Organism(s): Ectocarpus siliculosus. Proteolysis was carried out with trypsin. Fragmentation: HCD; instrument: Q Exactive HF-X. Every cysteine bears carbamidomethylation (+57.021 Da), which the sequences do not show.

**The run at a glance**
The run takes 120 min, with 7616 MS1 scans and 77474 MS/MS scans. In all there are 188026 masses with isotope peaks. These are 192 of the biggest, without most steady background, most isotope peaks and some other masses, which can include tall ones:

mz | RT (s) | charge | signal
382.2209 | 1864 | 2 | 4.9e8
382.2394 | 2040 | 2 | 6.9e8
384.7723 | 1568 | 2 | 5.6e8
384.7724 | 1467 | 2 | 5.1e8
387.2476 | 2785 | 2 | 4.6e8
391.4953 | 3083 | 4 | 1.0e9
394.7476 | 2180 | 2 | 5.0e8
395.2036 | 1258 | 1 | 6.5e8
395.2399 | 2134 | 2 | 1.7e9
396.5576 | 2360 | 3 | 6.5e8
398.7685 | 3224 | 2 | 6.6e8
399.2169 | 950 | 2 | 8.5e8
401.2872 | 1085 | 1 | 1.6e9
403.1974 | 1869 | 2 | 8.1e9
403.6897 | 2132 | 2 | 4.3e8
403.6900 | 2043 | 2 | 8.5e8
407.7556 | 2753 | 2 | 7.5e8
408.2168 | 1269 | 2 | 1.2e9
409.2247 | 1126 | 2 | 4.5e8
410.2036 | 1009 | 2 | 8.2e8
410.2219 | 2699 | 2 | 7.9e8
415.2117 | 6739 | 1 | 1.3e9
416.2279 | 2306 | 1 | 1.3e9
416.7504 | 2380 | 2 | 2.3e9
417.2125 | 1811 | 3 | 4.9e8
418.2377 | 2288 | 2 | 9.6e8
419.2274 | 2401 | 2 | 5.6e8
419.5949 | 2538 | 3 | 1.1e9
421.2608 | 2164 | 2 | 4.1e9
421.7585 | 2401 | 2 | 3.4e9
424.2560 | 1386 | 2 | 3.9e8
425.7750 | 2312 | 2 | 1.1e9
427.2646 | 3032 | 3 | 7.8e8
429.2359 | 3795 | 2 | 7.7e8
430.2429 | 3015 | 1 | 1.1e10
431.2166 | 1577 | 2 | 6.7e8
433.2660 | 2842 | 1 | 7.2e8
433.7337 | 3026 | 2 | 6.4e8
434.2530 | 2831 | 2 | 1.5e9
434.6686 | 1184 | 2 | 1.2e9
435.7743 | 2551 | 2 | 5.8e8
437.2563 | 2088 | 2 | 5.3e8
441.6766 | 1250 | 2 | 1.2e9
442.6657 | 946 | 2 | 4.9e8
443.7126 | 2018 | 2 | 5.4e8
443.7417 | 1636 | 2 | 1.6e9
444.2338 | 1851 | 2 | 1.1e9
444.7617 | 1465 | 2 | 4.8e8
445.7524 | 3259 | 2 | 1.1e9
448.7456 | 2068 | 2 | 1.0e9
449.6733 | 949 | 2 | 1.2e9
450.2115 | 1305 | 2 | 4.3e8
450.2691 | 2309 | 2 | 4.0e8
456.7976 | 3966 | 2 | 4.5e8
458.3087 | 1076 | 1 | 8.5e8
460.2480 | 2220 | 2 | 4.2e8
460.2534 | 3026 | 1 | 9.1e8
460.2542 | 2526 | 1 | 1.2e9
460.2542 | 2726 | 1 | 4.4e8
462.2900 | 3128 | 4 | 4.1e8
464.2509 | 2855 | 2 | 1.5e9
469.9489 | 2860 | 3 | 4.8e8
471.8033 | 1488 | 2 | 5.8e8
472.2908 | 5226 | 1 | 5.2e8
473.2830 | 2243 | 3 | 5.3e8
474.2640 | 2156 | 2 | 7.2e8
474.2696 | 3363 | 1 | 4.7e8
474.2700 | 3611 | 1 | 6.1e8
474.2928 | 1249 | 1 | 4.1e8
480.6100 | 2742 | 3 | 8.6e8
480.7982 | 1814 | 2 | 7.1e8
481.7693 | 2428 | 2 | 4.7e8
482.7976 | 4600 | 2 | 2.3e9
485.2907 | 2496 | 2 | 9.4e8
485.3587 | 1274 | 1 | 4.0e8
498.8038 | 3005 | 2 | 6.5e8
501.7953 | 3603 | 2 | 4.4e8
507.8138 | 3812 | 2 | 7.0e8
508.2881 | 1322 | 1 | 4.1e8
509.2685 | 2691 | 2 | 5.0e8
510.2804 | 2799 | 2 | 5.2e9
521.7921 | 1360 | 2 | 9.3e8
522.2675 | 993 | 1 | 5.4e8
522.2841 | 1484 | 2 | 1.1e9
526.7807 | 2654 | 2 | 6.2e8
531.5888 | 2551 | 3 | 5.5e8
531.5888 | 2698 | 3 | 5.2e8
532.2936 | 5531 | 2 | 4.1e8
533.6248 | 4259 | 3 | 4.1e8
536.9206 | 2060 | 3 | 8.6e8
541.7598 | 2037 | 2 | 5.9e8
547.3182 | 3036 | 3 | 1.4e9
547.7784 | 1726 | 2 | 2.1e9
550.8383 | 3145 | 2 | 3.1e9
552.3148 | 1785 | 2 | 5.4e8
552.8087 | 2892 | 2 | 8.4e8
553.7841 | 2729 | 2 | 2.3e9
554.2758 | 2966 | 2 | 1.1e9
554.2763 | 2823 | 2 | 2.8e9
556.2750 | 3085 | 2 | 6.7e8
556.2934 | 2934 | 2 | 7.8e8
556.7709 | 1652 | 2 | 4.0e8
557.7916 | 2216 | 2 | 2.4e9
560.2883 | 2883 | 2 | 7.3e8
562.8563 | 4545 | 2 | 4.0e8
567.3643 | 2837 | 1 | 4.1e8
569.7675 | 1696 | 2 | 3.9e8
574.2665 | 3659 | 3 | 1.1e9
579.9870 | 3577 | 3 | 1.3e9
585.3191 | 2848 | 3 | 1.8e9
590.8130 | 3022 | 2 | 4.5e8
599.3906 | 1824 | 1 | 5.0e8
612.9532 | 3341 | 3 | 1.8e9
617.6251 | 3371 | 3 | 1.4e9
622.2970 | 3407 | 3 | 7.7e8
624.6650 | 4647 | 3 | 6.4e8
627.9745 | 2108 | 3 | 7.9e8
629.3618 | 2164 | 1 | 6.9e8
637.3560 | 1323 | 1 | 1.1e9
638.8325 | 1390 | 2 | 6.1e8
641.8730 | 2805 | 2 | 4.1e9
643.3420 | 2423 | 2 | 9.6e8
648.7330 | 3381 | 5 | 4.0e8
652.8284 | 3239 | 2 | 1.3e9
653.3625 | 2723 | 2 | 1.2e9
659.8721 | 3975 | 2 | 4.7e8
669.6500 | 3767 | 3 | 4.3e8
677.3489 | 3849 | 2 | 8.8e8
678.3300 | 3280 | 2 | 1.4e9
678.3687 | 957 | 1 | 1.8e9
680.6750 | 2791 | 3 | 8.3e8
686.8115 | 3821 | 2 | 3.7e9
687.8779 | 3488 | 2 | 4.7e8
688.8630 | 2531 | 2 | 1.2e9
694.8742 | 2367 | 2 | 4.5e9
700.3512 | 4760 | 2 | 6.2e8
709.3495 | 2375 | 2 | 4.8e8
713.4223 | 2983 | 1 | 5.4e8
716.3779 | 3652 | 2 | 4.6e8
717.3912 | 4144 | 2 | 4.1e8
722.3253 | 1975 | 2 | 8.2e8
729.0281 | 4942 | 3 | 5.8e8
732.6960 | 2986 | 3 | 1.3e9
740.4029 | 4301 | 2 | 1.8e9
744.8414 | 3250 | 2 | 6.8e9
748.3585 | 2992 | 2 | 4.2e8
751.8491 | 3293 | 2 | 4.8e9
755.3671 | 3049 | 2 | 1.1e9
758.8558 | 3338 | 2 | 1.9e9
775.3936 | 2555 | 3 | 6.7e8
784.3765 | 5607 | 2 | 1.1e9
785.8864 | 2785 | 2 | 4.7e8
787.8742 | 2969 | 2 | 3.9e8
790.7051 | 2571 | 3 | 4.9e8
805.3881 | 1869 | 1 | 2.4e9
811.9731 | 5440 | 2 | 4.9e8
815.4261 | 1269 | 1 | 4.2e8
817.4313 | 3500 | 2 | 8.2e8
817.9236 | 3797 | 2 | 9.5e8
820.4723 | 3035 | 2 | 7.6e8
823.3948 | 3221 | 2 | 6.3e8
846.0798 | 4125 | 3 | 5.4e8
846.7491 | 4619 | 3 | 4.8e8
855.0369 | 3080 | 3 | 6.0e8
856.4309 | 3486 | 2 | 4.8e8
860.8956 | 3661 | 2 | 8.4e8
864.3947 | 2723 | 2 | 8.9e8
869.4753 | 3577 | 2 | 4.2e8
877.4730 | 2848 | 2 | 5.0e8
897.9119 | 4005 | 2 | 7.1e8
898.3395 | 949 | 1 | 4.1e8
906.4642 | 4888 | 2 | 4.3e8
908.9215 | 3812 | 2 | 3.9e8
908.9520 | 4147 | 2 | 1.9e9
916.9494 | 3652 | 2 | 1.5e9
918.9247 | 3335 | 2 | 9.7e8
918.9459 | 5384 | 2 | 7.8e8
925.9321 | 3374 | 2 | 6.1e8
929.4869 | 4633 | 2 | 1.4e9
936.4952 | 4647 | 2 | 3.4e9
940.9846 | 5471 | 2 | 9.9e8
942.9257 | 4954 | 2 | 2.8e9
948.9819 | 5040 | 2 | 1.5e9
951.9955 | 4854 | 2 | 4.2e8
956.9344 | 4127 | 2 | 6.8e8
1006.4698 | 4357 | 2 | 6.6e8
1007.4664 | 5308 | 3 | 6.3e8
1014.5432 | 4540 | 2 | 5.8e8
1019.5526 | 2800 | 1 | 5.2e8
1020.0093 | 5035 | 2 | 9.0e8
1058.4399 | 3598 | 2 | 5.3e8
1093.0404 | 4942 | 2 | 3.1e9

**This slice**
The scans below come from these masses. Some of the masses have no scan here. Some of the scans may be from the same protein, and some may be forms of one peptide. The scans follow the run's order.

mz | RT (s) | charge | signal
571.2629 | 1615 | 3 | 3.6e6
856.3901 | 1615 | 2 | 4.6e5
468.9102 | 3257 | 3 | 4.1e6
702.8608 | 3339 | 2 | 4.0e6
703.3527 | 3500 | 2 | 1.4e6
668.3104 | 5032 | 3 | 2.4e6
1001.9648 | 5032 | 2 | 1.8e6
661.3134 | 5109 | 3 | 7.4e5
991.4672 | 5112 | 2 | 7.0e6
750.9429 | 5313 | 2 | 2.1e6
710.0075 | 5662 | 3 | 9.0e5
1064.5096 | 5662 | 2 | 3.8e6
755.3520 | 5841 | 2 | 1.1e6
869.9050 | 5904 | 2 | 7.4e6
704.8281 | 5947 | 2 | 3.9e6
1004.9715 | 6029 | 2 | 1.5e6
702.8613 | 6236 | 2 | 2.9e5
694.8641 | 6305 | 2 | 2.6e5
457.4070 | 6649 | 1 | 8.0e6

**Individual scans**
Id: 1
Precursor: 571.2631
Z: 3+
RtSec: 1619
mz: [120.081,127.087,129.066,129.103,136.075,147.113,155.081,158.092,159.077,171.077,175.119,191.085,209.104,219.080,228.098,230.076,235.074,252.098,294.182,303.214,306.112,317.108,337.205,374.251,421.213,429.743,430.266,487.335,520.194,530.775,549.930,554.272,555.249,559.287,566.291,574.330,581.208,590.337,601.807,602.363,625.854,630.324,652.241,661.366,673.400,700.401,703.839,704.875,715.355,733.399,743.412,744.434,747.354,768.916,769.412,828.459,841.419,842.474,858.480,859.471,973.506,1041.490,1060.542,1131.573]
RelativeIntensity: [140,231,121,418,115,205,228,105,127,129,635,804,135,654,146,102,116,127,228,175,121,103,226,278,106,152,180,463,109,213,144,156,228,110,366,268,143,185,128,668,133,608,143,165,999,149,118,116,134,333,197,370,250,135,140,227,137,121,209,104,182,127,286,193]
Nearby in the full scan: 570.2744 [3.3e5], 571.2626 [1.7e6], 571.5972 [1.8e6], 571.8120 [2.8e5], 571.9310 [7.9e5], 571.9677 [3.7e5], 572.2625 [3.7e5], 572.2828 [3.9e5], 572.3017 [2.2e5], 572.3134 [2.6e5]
Explained peaks: 175.119: y1 +R; 303.214: y2 +K; 374.251: y3 +A; 487.335: y4 +L; 602.363: y5 +D; 673.400: y6 +A; 337.205: y6 2+; 744.434: y7 +A; 858.480: y8 +N; 429.743: y8 2+; 973.506: y9 +D; 1060.542: y10 +S; 530.775: y10 2+; 1131.573: y11 +A; 566.291: y11 2+; 601.807: y12 2+ +A; 630.324: y13 2+ +G; 703.839: y14 2+ +M(+15.99); 747.354: y15 2+ +S; 219.080: b2 +M(+15.99)A; 306.112: b3 +S; 581.208: b6 +M(+15.99)GA; 652.241: b7 +A; 158.092: y1-NH3; 715.355: y15-CH4SO 2+; 155.081: b2-CH4SO; 191.085: a2; 549.930: prec-CH4SO 3+; 129.066: internal GA; 159.077: internal AS; 230.076: internal DN; 235.074: internal SM(+15.99); 317.108: internal SDN
Proposed peptides:
- M(+15.99)ASM(+15.99)GAASDNAADLAKR: 99%
From: ATP synthase gamma chain, chloroplastic (ATP, D8LBF0)

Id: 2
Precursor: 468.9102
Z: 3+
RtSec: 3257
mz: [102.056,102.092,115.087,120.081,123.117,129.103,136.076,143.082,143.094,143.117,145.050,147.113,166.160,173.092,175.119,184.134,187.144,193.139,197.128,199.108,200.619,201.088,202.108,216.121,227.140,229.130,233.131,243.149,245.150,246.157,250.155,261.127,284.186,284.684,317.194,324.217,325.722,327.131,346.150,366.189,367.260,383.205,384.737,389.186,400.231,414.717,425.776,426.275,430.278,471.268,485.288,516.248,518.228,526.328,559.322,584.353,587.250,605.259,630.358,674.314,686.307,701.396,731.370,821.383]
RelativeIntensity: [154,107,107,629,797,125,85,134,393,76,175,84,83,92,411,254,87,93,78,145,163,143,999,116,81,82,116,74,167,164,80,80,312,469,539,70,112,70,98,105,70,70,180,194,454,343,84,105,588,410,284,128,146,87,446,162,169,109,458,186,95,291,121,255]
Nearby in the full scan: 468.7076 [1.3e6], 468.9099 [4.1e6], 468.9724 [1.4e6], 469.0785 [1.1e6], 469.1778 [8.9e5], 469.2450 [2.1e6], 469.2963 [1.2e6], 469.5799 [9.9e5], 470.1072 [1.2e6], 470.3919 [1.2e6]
Explained peaks: 175.119: y1 +R; 246.157: y2 +A; 317.194: y3 +A; 430.278: y4 +L; 559.322: y5 +E; 630.358: y6 +A; 701.396: y7 +A; 261.127: b2 +M(+15.99)L; 389.186: b3 +Q; 518.228: b4 +E; 605.259: b5 +S; 229.130: y2-NH3; 197.128: b2-CH4SO; 587.250: b5-H2O; 233.131: a2; 102.056: immonium E
Proposed peptides:
- M(+15.99)LQESVAAELAAR: 99%
From: ATP synthase gamma chain, chloroplastic (ATP, D8LBF0)

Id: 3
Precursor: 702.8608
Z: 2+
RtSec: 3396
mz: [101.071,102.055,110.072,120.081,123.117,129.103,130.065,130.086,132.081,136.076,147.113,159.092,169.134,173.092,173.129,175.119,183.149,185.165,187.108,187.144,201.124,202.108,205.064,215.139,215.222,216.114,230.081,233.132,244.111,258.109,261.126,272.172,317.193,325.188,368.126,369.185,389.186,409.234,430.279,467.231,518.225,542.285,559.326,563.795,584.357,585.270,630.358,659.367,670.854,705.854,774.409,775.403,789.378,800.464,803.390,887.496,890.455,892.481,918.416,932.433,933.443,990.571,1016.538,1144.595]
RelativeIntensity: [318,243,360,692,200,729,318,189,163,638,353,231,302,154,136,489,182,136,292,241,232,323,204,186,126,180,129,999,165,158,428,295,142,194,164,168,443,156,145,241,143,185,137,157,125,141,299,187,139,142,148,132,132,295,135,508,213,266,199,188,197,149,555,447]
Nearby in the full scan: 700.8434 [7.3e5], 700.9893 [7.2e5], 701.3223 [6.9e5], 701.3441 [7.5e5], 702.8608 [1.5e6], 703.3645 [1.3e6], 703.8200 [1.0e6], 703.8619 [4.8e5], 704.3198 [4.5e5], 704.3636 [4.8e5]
The same neutral mass as scan 2, at another charge, but 2 min later. Recurring here: that scan's b2, b3, b4, y1, y3, y4, y5 and y6.
Explained peaks: 175.119: y1 +R; 317.193: y3 +AA; 430.279: y4 +L; 559.326: y5 +E; 630.358: y6 +A; 800.464: y8 +VA; 887.496: y9 +S; 1016.538: y10 +E; 1144.595: y11 +Q; 261.126: b2 +M(+15.99)L; 389.186: b3 +Q; 518.225: b4 +E; 563.795: y11-H2O 2+; 325.188: b3-CH4SO; 233.132: a2; 101.071: immonium Q; 102.055: immonium E
Proposed peptides:
- M(+15.99)LQESVAAELAAR: 99%
From: ATP synthase gamma chain, chloroplastic (ATP, D8LBF0)

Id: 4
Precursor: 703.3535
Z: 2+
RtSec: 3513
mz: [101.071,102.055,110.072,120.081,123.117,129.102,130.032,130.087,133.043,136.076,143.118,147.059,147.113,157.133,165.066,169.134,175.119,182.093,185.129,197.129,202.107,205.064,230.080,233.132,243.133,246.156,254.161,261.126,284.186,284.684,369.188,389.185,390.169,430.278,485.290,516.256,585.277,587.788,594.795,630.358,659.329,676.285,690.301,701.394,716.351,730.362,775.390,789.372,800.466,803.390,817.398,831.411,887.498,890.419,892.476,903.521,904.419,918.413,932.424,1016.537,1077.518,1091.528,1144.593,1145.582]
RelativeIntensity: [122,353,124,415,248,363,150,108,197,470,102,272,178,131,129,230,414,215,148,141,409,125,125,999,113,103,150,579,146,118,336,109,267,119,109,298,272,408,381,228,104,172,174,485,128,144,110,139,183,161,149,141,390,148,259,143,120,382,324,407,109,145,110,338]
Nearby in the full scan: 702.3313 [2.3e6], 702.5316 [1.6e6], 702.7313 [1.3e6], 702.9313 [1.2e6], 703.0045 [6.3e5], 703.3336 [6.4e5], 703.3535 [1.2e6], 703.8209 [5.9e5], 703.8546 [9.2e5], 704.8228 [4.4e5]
Against scan 2, this peptide measures about 0.98 Da heavier. The peaks in common include that scan's b2, y1, y2, y4, y6 and y7. Shifted by that mass: scan 2's b3 to 390.169.
Explained peaks: 175.119: y1 +R; 246.156: y2 +A; 430.278: y4 +LA; 630.358: y6 +AE; 701.394: y7 +A; 800.466: y8 +V; 887.498: y9 +S; 1016.537: y10 +E; 1145.582: y11 +Q(+0.98); 261.126: b2 +M(+15.99)L; 390.169: b3 +Q(+0.98); 197.129: b2-CH4SO; 233.132: a2; 102.055: immonium E
Proposed peptides:
- M(+15.99)LQ(+0.98)ESVAAELAAR: 99%
From: ATP synthase gamma chain, chloroplastic (ATP, D8LBF0)

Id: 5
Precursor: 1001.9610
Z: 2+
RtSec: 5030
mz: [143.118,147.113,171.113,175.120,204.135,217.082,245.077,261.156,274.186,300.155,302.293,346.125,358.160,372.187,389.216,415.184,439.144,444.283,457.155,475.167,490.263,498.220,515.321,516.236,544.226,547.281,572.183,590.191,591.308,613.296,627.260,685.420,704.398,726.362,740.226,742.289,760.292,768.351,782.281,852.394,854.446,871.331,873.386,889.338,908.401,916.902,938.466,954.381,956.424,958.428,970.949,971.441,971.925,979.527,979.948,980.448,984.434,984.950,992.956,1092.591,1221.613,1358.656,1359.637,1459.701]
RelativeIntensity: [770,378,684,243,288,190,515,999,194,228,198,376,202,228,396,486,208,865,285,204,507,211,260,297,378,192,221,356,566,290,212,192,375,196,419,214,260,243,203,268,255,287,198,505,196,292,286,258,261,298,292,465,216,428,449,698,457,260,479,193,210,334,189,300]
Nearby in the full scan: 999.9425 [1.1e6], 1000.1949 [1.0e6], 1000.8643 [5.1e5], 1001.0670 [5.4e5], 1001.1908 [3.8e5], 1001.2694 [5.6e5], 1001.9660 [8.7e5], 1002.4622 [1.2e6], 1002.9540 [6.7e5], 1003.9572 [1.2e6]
Explained peaks: 147.113: y1 +K; 204.135: y2 +G; 261.156: y3 +G; 389.216: y4 +Q; 490.263: y5 +T; 591.308: y6 +T; 704.398: y7 +L; 979.527: y9 +FQ; 1092.591: y10 +I; 1358.656: y12 +DE(+21.98); 1459.701: y13 +T; 852.394: y15 2+ +DE; 916.902: y16 2+ +E; 171.113: b2 +GI; 300.155: b3 +E; 415.184: b4 +D; 544.226: b5 +E; 760.292: b7 +TD; 372.187: y4-NH3; 908.401: y16-NH3 2+; 627.260: b6-H2O; 742.289: b7-H2O; 143.118: a2; 992.956: prec-H2O 2+; 217.082: internal TD; 245.077: internal ED; 346.125: internal DET; 358.160: internal IED; 475.167: internal EDET
Proposed peptides:
- GIEDETDEIFQLTTQGGK with a sodium ion in place of a proton (+21.982 Da) (unlocalised): 90%
From: ATP synthase gamma chain, chloroplastic (ATP, D8LBF0)

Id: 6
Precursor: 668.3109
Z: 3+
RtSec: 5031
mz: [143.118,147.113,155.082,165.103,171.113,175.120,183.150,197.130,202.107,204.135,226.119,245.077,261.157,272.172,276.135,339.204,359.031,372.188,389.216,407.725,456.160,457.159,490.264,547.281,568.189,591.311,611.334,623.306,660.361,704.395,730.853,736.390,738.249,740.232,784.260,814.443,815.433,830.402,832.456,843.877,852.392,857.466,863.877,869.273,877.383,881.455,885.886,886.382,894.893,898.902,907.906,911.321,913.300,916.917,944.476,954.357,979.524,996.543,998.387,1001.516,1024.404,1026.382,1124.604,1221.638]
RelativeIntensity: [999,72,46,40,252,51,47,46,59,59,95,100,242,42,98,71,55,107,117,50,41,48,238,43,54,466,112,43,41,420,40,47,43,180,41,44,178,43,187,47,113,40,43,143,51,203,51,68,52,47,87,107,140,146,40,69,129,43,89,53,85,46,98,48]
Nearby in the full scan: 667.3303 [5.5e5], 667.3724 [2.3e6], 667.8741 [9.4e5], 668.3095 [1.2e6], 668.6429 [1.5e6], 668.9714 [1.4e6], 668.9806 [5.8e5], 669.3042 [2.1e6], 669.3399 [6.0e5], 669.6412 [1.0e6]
The same neutral mass as scan 5, at another charge and at about the same time. A modification may sit on another residue here, which would move the fragments between the two sites. Shared peaks include that scan's y3, y4, y5, y6, y7, y9, y15 2+ and y16 2+.
Explained peaks: 147.113: y1 +K; 204.135: y2 +G; 261.157: y3 +G; 389.216: y4 +Q; 490.264: y5 +T; 591.311: y6 +T; 704.395: y7 +L; 832.456: y8 +Q; 979.524: y9 +F; 611.334: y11 2+ +EI; 852.392: y15 2+; 916.917: y16 2+ +E; 171.113: b2 +GI; 911.321: b8; 1024.404: b9 +I; 372.188: y4-NH3; 814.443: y8-H2O; 815.433: y8-NH3; 407.725: y8-H2O 2+; 843.877: y15-NH3 2+; 907.906: y16-H2O 2+; 143.118: a2; 245.077: internal ED; 276.135: internal FQ
Proposed peptides:
- GIEDETDEIFQLTTQGGK, carrying a sodium ion in place of a proton (+21.982 Da) at an undetermined site: 90%
From: ATP synthase gamma chain, chloroplastic (ATP, D8LBF0)

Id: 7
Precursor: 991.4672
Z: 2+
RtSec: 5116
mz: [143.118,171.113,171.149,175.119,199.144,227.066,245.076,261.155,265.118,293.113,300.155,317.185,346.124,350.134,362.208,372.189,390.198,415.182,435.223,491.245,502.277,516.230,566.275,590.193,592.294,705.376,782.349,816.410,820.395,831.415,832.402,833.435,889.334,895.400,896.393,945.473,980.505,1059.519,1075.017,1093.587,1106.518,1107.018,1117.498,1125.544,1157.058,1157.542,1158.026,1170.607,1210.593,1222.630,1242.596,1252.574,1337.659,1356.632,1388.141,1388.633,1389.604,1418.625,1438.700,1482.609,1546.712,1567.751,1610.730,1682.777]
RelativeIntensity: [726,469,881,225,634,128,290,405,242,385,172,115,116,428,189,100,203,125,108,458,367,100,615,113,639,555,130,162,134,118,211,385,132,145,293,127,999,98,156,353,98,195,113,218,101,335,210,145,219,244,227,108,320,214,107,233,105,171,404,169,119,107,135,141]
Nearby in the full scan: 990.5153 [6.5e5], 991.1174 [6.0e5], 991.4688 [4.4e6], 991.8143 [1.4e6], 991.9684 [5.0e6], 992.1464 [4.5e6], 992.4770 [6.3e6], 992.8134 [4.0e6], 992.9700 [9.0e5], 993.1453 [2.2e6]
Relative to scan 5, this peptide measures about 20.99 Da lighter. Shared peaks include that scan's b2, b3, b4 and y3. Shifted by that mass: that scan's y12 to 1337.659, y13 to 1438.700.
Explained peaks: 261.155: y3 +GGK; 390.198: y4 +Q(+0.98); 491.245: y5 +T; 592.294: y6 +T; 705.376: y7 +L; 833.435: y8 +Q; 980.505: y9 +F; 1093.587: y10 +I; 1222.630: y11 +E; 1337.659: y12 +D; 1438.700: y13 +T; 1567.751: y14 +E; 1682.777: y15 +D; 171.113: b2 +GI; 300.155: b3 +E; 415.182: b4 +D; 889.334: b8; 372.189: y4-H2O; 816.410: y8-NH3; 143.118: a2; 227.066: internal ED-H2O; 245.076: internal ED; 346.124: internal DET
Proposed peptides:
- GIEDETDEIFQLTTQ(+0.98)GGK: 99%
From: ATP synthase gamma chain, chloroplastic (ATP, D8LBF0)

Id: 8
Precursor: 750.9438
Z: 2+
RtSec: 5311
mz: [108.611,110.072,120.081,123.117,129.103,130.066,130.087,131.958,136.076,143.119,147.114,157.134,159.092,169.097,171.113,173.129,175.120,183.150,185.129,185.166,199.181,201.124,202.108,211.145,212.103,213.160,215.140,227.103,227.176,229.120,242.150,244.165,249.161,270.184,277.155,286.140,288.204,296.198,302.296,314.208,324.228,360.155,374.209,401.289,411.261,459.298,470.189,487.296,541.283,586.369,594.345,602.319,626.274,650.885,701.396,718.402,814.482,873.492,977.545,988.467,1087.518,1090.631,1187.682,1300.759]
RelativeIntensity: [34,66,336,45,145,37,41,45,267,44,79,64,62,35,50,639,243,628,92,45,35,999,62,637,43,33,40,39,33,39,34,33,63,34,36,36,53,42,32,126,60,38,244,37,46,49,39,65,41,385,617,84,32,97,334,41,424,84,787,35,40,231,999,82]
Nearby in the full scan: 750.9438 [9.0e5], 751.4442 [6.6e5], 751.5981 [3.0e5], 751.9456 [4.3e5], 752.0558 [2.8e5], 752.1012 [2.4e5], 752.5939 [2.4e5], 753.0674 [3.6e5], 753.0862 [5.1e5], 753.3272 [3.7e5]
Explained peaks: 175.120: y1 +R; 288.204: y2 +L; 401.289: y3 +I; 586.369: y5 +GQ; 701.396: y6 +D; 814.482: y7 +L; 977.545: y8 +Y; 1090.631: y9 +L; 1187.682: y10 +P; 594.345: y10 2+; 1300.759: y11 +L; 650.885: y11 2+; 201.124: b2 +SI; 314.208: b3 +L; 411.261: b4 +P; 296.198: b3-H2O; 173.129: a2; 183.150: internal LP-CO; 199.181: internal IL-CO; 211.145: internal LP; 227.176: internal IL; 229.120: internal LD; 242.150: internal QI; 249.161: internal LY-CO; 277.155: internal LY; 286.140: internal LDG; 324.228: internal ILP; 374.209: internal PLY; 487.296: internal LPLY; 602.319: internal PLYLD; 136.076: immonium Y
Proposed peptides:
- SILPLYLDGQILR: 99%
From: ATP synthase gamma chain, chloroplastic (ATP, D8LBF0)

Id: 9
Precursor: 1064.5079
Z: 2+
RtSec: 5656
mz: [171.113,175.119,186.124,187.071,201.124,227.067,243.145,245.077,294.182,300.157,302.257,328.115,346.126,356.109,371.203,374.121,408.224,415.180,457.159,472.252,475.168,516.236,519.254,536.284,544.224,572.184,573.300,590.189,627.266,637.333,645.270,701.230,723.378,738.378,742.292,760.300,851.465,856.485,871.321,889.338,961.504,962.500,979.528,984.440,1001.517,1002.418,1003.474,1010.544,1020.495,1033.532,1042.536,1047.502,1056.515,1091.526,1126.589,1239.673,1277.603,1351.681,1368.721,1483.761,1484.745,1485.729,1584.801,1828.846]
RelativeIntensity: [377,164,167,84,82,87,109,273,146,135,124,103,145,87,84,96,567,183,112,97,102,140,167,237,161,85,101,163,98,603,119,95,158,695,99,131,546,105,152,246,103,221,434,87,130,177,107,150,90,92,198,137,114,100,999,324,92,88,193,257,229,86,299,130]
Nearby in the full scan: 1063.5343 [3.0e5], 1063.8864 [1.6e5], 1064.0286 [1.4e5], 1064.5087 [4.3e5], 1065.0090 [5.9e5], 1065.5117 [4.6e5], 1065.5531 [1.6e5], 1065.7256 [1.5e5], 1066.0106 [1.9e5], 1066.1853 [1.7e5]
Against scan 5, the neutral mass is about 125.09 Da heavier. The peaks in common include that scan's b2, b3, b4, b5 and b7. Shifted by that mass: that scan's y12 to 1483.761 (y13 here), y13 to 1584.801 (y14 here).
Explained peaks: 294.182: y2 +KF; 408.224: y4 +GG; 536.284: y5 +Q; 637.333: y6 +T; 738.378: y7 +T; 851.465: y8 +L; 979.528: y9 +Q; 1126.589: y10 +F; 1239.673: y11 +I; 1368.721: y12 +E; 1483.761: y13 +D; 1584.801: y14 +T; 1828.846: y16 +DE; 171.113: b2 +GI; 300.157: b3 +E; 415.180: b4 +D; 544.224: b5 +E; 645.270: b6 +T; 760.300: b7 +D; 889.338: b8 +E; 1002.418: b9 +I; 519.254: y5-NH3; 961.504: y9-H2O; 962.500: y9-NH3; 1351.681: y12-NH3; 627.266: b6-H2O; 742.292: b7-H2O; 871.321: b8-H2O; 186.124: internal GK; 227.067: internal ED-H2O; 243.145: internal GGK; 245.077: internal ED; 328.115: internal DET-H2O; 346.126: internal DET; 356.109: internal EDE-H2O; 371.203: internal QGGK; 374.121: internal EDE; 475.168: internal EDET
Proposed peptides:
- GIEDETDEIFQLTTQGGKF: 99%
From: ATP synthase gamma chain, chloroplastic (ATP, D8LBF0)

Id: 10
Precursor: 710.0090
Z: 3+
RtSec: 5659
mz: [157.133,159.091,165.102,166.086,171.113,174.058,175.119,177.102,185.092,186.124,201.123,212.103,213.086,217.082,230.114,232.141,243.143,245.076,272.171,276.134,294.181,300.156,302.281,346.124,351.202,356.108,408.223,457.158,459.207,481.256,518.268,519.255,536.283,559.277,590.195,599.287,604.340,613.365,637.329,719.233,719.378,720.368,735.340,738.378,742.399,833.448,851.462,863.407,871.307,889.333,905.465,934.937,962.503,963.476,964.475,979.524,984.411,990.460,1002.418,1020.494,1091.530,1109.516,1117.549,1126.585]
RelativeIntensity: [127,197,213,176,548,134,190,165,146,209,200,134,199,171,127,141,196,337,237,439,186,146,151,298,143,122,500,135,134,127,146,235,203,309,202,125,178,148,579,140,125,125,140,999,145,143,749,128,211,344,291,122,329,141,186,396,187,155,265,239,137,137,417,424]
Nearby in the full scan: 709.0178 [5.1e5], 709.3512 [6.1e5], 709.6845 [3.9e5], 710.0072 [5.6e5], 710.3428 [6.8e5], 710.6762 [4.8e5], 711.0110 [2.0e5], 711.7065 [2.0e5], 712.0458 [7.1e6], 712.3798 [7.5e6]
The same neutral mass as scan 9, in a different charge state and at about the same time. Recurring here: scan 9's y2, y4, y5, y6, y7, y8, y9 and y10.
Explained peaks: 166.086: y1 +F; 294.181: y2 +K; 351.202: y3 +G; 408.223: y4 +G; 536.283: y5 +Q; 637.329: y6 +T; 738.378: y7 +T; 851.462: y8 +L; 979.524: y9 +Q; 1126.585: y10 +F; 171.113: b2 +GI; 300.156: b3 +E; 889.333: b8; 1002.418: b9 +I; 519.255: y5-NH3; 720.368: y7-H2O; 833.448: y8-H2O; 962.503: y9-NH3; 481.256: y9-H2O 2+; 984.411: b9-H2O; 186.124: internal GK; 212.103: internal TQ-H2O; 217.082: internal TD; 230.114: internal TQ; 243.143: internal GGK; 245.076: internal ED; 276.134: internal FQ; 346.124: internal DET; 459.207: internal TDEI
Proposed peptides:
- GIEDETDEIFQLTTQGGKF: 99%
From: ATP synthase gamma chain, chloroplastic (ATP, D8LBF0)

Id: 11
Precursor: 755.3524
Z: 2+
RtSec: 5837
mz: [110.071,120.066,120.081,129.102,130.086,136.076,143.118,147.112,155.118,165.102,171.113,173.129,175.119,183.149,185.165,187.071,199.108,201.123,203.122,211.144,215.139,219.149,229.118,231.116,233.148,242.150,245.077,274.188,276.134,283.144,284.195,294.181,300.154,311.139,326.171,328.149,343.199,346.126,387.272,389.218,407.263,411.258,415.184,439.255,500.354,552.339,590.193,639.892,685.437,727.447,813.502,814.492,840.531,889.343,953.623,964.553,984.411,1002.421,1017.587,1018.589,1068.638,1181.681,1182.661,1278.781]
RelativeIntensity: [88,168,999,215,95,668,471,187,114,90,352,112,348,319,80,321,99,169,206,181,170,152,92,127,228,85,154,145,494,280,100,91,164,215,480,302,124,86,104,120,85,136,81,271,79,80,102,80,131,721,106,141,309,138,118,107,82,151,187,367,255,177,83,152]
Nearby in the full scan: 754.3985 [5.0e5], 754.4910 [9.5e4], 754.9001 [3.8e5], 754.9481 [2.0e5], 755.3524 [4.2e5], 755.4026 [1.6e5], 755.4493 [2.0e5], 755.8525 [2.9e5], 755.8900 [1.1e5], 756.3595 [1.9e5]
Relative to scan 9, the neutral mass is about 618.31 Da lighter. Shared peaks include scan 9's b2, b3, b4, b8 and b9. Moved by the same mass: that scan's y7 to 120.066 (y1 here), y8 to 233.148 (y2 here).
Explained peaks: 120.066: y1 +T; 233.148: y2 +L; 171.113: b2 +GI; 300.154: b3 +E; 415.184: b4 +D; 889.343: b8; 1002.421: b9 +I; 215.139: y2-H2O; 343.199: y3-H2O; 984.411: b9-H2O; 143.118: a2; 346.126: internal DET; 389.218: internal IFQ; 120.081: immonium F
Proposed peptides:
- GIEDETDEIFQLT: 99%
From: ATP synthase gamma chain, chloroplastic (ATP, D8LBF0)

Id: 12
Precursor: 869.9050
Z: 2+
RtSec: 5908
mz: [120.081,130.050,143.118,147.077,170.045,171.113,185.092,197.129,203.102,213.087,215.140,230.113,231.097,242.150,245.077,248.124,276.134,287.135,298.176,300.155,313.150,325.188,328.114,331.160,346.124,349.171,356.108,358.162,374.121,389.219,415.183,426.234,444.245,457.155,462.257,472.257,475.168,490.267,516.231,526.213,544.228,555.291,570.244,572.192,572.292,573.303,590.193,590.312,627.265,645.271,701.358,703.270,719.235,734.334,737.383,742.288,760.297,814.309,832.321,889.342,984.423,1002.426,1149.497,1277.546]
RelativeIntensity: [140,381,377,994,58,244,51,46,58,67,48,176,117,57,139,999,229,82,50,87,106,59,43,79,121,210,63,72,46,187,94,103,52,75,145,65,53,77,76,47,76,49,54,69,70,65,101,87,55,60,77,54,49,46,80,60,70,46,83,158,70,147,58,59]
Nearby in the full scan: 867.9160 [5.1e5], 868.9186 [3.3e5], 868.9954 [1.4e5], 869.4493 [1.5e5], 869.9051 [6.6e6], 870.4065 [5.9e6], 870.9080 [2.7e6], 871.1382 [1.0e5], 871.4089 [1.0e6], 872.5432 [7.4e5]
Compared with scan 11, this peptide measures about 229.11 Da heavier. Shared peaks include scan 11's b2, b3, b4, b8 and b9. Shifted by that mass: that scan's y1 to 349.171 (y3 here), y2 to 462.257 (y4 here).
Explained peaks: 147.077: y1 +Q; 248.124: y2 +T; 349.171: y3 +T; 462.257: y4 +L; 590.312: y5 +Q; 737.383: y6 +F; 171.113: b2 +GI; 300.155: b3 +E; 415.183: b4 +D; 544.228: b5 +E; 645.271: b6 +T; 760.297: b7 +D; 889.342: b8 +E; 1002.426: b9 +I; 1149.497: b10 +F; 1277.546: b11 +Q; 130.050: y1-NH3; 230.113: y2-H2O; 231.097: y2-NH3; 331.160: y3-H2O; 444.245: y4-H2O; 526.213: b5-H2O; 627.265: b6-H2O; 742.288: b7-H2O; 984.423: b9-H2O; 143.118: a2; 516.231: a5; 185.092: internal TT-H2O; 197.129: internal LT-H2O; 203.102: internal TT; 215.140: internal LT; 242.150: internal QL; 245.077: internal ED; 276.134: internal FQ; 328.114: internal DET-H2O; 346.124: internal DET; 356.108: internal EDE-H2O; 358.162: internal IED; 374.121: internal EDE; 389.219: internal IFQ; 475.168: internal EDET; 490.267: internal FQLT; 120.081: immonium F
Proposed peptides:
- GIEDETDEIFQLTTQ: 99%
From: ATP synthase gamma chain, chloroplastic (ATP, D8LBF0)

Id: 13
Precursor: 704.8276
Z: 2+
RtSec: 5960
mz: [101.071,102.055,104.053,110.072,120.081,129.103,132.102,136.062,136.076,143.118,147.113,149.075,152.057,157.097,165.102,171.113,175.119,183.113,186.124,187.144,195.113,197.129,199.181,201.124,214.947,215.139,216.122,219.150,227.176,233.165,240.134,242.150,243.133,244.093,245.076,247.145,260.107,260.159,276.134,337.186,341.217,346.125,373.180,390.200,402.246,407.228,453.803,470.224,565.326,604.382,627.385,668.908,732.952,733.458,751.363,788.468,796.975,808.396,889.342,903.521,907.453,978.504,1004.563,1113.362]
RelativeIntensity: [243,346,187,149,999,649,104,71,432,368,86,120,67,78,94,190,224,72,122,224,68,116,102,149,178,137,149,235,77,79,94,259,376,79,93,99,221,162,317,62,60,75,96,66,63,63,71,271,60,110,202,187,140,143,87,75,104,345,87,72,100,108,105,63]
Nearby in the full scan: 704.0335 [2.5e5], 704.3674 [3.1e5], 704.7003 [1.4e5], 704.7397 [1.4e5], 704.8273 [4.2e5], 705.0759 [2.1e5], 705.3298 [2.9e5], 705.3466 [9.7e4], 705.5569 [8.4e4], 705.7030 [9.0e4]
Against scan 11, the neutral mass is about 101.05 Da lighter. Shared peaks include scan 11's b2 and b8. Moved by the same mass: that scan's y2 to 132.102 (y1 here).
Explained peaks: 132.102: y1 +L; 260.159: y2 +Q; 407.228: y3 +F; 171.113: b2 +GI; 889.342: b8; 242.150: y2-H2O; 243.133: y2-NH3; 390.200: y3-NH3; 143.118: a2; 346.125: internal DET; 101.071: immonium Q; 102.055: immonium E; 120.081: immonium F
Proposed peptides:
- GIEDETDEIFQL: 85%
- something else: 15%
From: ATP synthase gamma chain, chloroplastic (ATP, D8LBF0)

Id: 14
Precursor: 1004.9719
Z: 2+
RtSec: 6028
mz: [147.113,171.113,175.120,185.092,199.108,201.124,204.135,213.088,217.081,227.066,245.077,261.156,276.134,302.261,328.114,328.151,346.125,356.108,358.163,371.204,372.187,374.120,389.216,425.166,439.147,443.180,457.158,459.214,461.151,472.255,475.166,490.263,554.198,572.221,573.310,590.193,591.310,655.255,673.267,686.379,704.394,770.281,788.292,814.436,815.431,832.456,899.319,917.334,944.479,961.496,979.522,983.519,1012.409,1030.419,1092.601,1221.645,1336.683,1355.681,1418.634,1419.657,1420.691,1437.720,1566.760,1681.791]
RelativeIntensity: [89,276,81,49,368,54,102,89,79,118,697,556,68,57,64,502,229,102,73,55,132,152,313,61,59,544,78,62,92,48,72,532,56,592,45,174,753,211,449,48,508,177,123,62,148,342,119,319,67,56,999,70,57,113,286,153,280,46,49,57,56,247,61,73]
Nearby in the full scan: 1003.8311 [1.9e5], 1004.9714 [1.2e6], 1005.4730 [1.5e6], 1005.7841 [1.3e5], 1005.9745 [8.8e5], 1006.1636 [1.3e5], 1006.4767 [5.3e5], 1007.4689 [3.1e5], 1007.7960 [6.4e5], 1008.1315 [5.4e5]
Compared with scan 6, this peptide measures about 6.02 Da heavier. Recurring here: scan 6's y2, y3, y4, y5, y6, y7, y8 and y9. Moved by the same mass: that scan's b8 to 917.334, b9 to 1030.419.
Explained peaks: 147.113: y1 +K; 204.135: y2 +G; 261.156: y3 +G; 389.216: y4 +Q; 490.263: y5 +T; 591.310: y6 +T; 704.394: y7 +L; 832.456: y8 +Q; 979.522: y9 +F; 1092.601: y10 +I; 1221.645: y11 +E; 1336.683: y12 +D; 1437.720: y13 +T; 1566.760: y14 +E; 1681.791: y15 +D; 199.108: b2 +(+27.99)-GI; 328.151: b3 +E; 443.180: b4 +D; 572.221: b5 +E; 673.267: b6 +T; 788.292: b7 +D; 917.334: b8 +E; 1030.419: b9 +I; 1418.634: b12 +FQL; 371.204: y4-H2O; 372.187: y4-NH3; 472.255: y5-H2O; 686.379: y7-H2O; 814.436: y8-H2O; 815.431: y8-NH3; 1420.691: y13-NH3; 425.166: b4-H2O; 655.255: b6-H2O; 770.281: b7-H2O; 899.319: b8-H2O; 1012.409: b9-H2O; 171.113: a2; 217.081: internal TD; 227.066: internal ED-H2O; 245.077: internal ED; 276.134: internal FQ; 328.114: internal DET-H2O; 346.125: internal DET; 356.108: internal EDE-H2O; 358.163: internal IED; 374.120: internal EDE; 461.151: internal DETD; 475.166: internal EDET
Proposed peptides:
- (+27.99)-GIEDETDEIFQLTTQGGK: 85%
- something else: 15%
From: ATP synthase gamma chain, chloroplastic (ATP, D8LBF0)

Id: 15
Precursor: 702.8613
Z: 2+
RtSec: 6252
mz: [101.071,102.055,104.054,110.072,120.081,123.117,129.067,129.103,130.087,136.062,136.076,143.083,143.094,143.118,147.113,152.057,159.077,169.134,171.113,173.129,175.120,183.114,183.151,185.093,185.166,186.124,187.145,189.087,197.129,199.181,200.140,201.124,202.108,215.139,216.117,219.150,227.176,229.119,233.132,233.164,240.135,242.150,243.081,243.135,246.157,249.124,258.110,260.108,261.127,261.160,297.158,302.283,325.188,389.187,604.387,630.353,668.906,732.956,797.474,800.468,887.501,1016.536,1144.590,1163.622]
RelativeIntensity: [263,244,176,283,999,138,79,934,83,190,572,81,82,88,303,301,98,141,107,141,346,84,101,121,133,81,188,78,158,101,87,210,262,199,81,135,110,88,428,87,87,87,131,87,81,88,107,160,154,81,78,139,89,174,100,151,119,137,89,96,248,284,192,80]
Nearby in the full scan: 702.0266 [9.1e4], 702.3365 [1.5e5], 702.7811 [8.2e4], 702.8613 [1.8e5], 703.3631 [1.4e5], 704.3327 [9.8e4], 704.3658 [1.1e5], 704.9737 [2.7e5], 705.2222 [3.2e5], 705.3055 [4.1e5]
The same neutral mass as scan 2, at another charge, but 50 min later. Shared peaks include that scan's b2, b3, y1, y2 and y6.
Explained peaks: 175.120: y1 +R; 246.157: y2 +A; 630.353: y6; 800.468: y8 +VA; 887.501: y9 +S; 1016.536: y10 +E; 1144.590: y11 +Q; 261.127: b2 +M(+15.99)L; 389.187: b3 +Q; 197.129: b2-CH4SO; 325.188: b3-CH4SO; 233.132: a2; 242.150: internal VAA; 101.071: immonium Q; 102.055: immonium E; 104.054: immonium M
Proposed peptides:
- M(+15.99)LQESVAAELAAR: 99%
From: ATP synthase gamma chain, chloroplastic (ATP, D8LBF0)

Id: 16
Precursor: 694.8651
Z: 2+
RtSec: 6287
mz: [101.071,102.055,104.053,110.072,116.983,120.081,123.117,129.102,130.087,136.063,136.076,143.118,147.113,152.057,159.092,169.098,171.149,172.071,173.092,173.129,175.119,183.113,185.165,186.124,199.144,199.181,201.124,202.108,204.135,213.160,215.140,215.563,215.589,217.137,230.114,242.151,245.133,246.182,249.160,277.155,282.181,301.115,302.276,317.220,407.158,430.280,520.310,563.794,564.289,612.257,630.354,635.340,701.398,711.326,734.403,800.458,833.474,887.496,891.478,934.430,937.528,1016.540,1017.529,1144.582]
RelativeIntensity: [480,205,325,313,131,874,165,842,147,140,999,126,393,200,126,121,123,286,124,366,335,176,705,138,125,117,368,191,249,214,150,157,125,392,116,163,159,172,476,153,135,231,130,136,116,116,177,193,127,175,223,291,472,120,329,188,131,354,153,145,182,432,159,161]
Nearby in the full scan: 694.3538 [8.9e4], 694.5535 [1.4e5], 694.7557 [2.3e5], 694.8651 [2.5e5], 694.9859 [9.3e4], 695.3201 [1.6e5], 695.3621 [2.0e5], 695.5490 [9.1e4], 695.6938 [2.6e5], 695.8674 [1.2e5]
Relative to scan 3, this peptide measures about 15.99 Da lighter. The peaks in common include scan 3's y1, y4, y6, y8, y9, y10 and y11. Moved by the same mass: scan 3's b2 to 245.133.
Explained peaks: 175.119: y1 +R; 430.280: y4 +LAA; 630.354: y6 +AE; 701.398: y7 +A; 800.458: y8 +V; 887.496: y9 +S; 1016.540: y10 +E; 1144.582: y11 +Q; 245.133: b2 +ML; 563.794: y11-H2O 2+; 564.289: y11-NH3 2+; 217.137: a2; 242.151: internal VAA; 101.071: immonium Q; 102.055: immonium E; 104.053: immonium M
Proposed peptides:
- MLQESVAAELAAR: 99%
From: ATP synthase gamma chain, chloroplastic (ATP, D8LBF0)

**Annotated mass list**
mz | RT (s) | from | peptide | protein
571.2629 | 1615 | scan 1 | M(+15.99)ASM(+15.99)GAASDNAADLAKR | ATP
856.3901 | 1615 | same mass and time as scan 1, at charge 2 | M(+15.99)ASM(+15.99)GAASDNAADLAKR | ATP
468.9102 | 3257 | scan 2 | M(+15.99)LQESVAAELAAR | ATP
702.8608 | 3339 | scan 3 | M(+15.99)LQESVAAELAAR | ATP
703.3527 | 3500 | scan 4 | M(+15.99)LQ(+0.98)ESVAAELAAR | ATP
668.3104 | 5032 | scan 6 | GIEDETDEIFQLTTQGGK with a sodium ion in place of a proton (+21.982 Da) (unlocalised) | ATP
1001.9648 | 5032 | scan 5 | GIEDETDEIFQLTTQGGK plus a sodium ion in place of a proton (+21.982 Da), site not determined | ATP
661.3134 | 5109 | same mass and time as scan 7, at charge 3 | GIEDETDEIFQLTTQ(+0.98)GGK | ATP
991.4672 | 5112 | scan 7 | GIEDETDEIFQLTTQ(+0.98)GGK | ATP
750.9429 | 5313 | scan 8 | SILPLYLDGQILR | ATP
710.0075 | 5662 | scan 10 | GIEDETDEIFQLTTQGGKF | ATP
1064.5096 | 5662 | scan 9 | GIEDETDEIFQLTTQGGKF | ATP
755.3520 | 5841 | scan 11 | GIEDETDEIFQLT | ATP
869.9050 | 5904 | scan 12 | GIEDETDEIFQLTTQ | ATP
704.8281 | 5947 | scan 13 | GIEDETDEIFQL | ATP
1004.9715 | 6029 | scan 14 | (+27.99)-GIEDETDEIFQLTTQGGK | ATP
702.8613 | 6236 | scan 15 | M(+15.99)LQESVAAELAAR | ATP
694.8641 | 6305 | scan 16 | MLQESVAAELAAR | ATP
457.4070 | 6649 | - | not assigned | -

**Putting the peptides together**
- Scans 1, 2, 3, 4, 5, 6, 7, 8, 9, 10, 11, 12, 13, 14, 15 and 16: 8 peptides of ATP synthase gamma chain, chloroplastic (ATP, D8LBF0). These scans cover residues 253-271 and 302-344 of its 376 residues.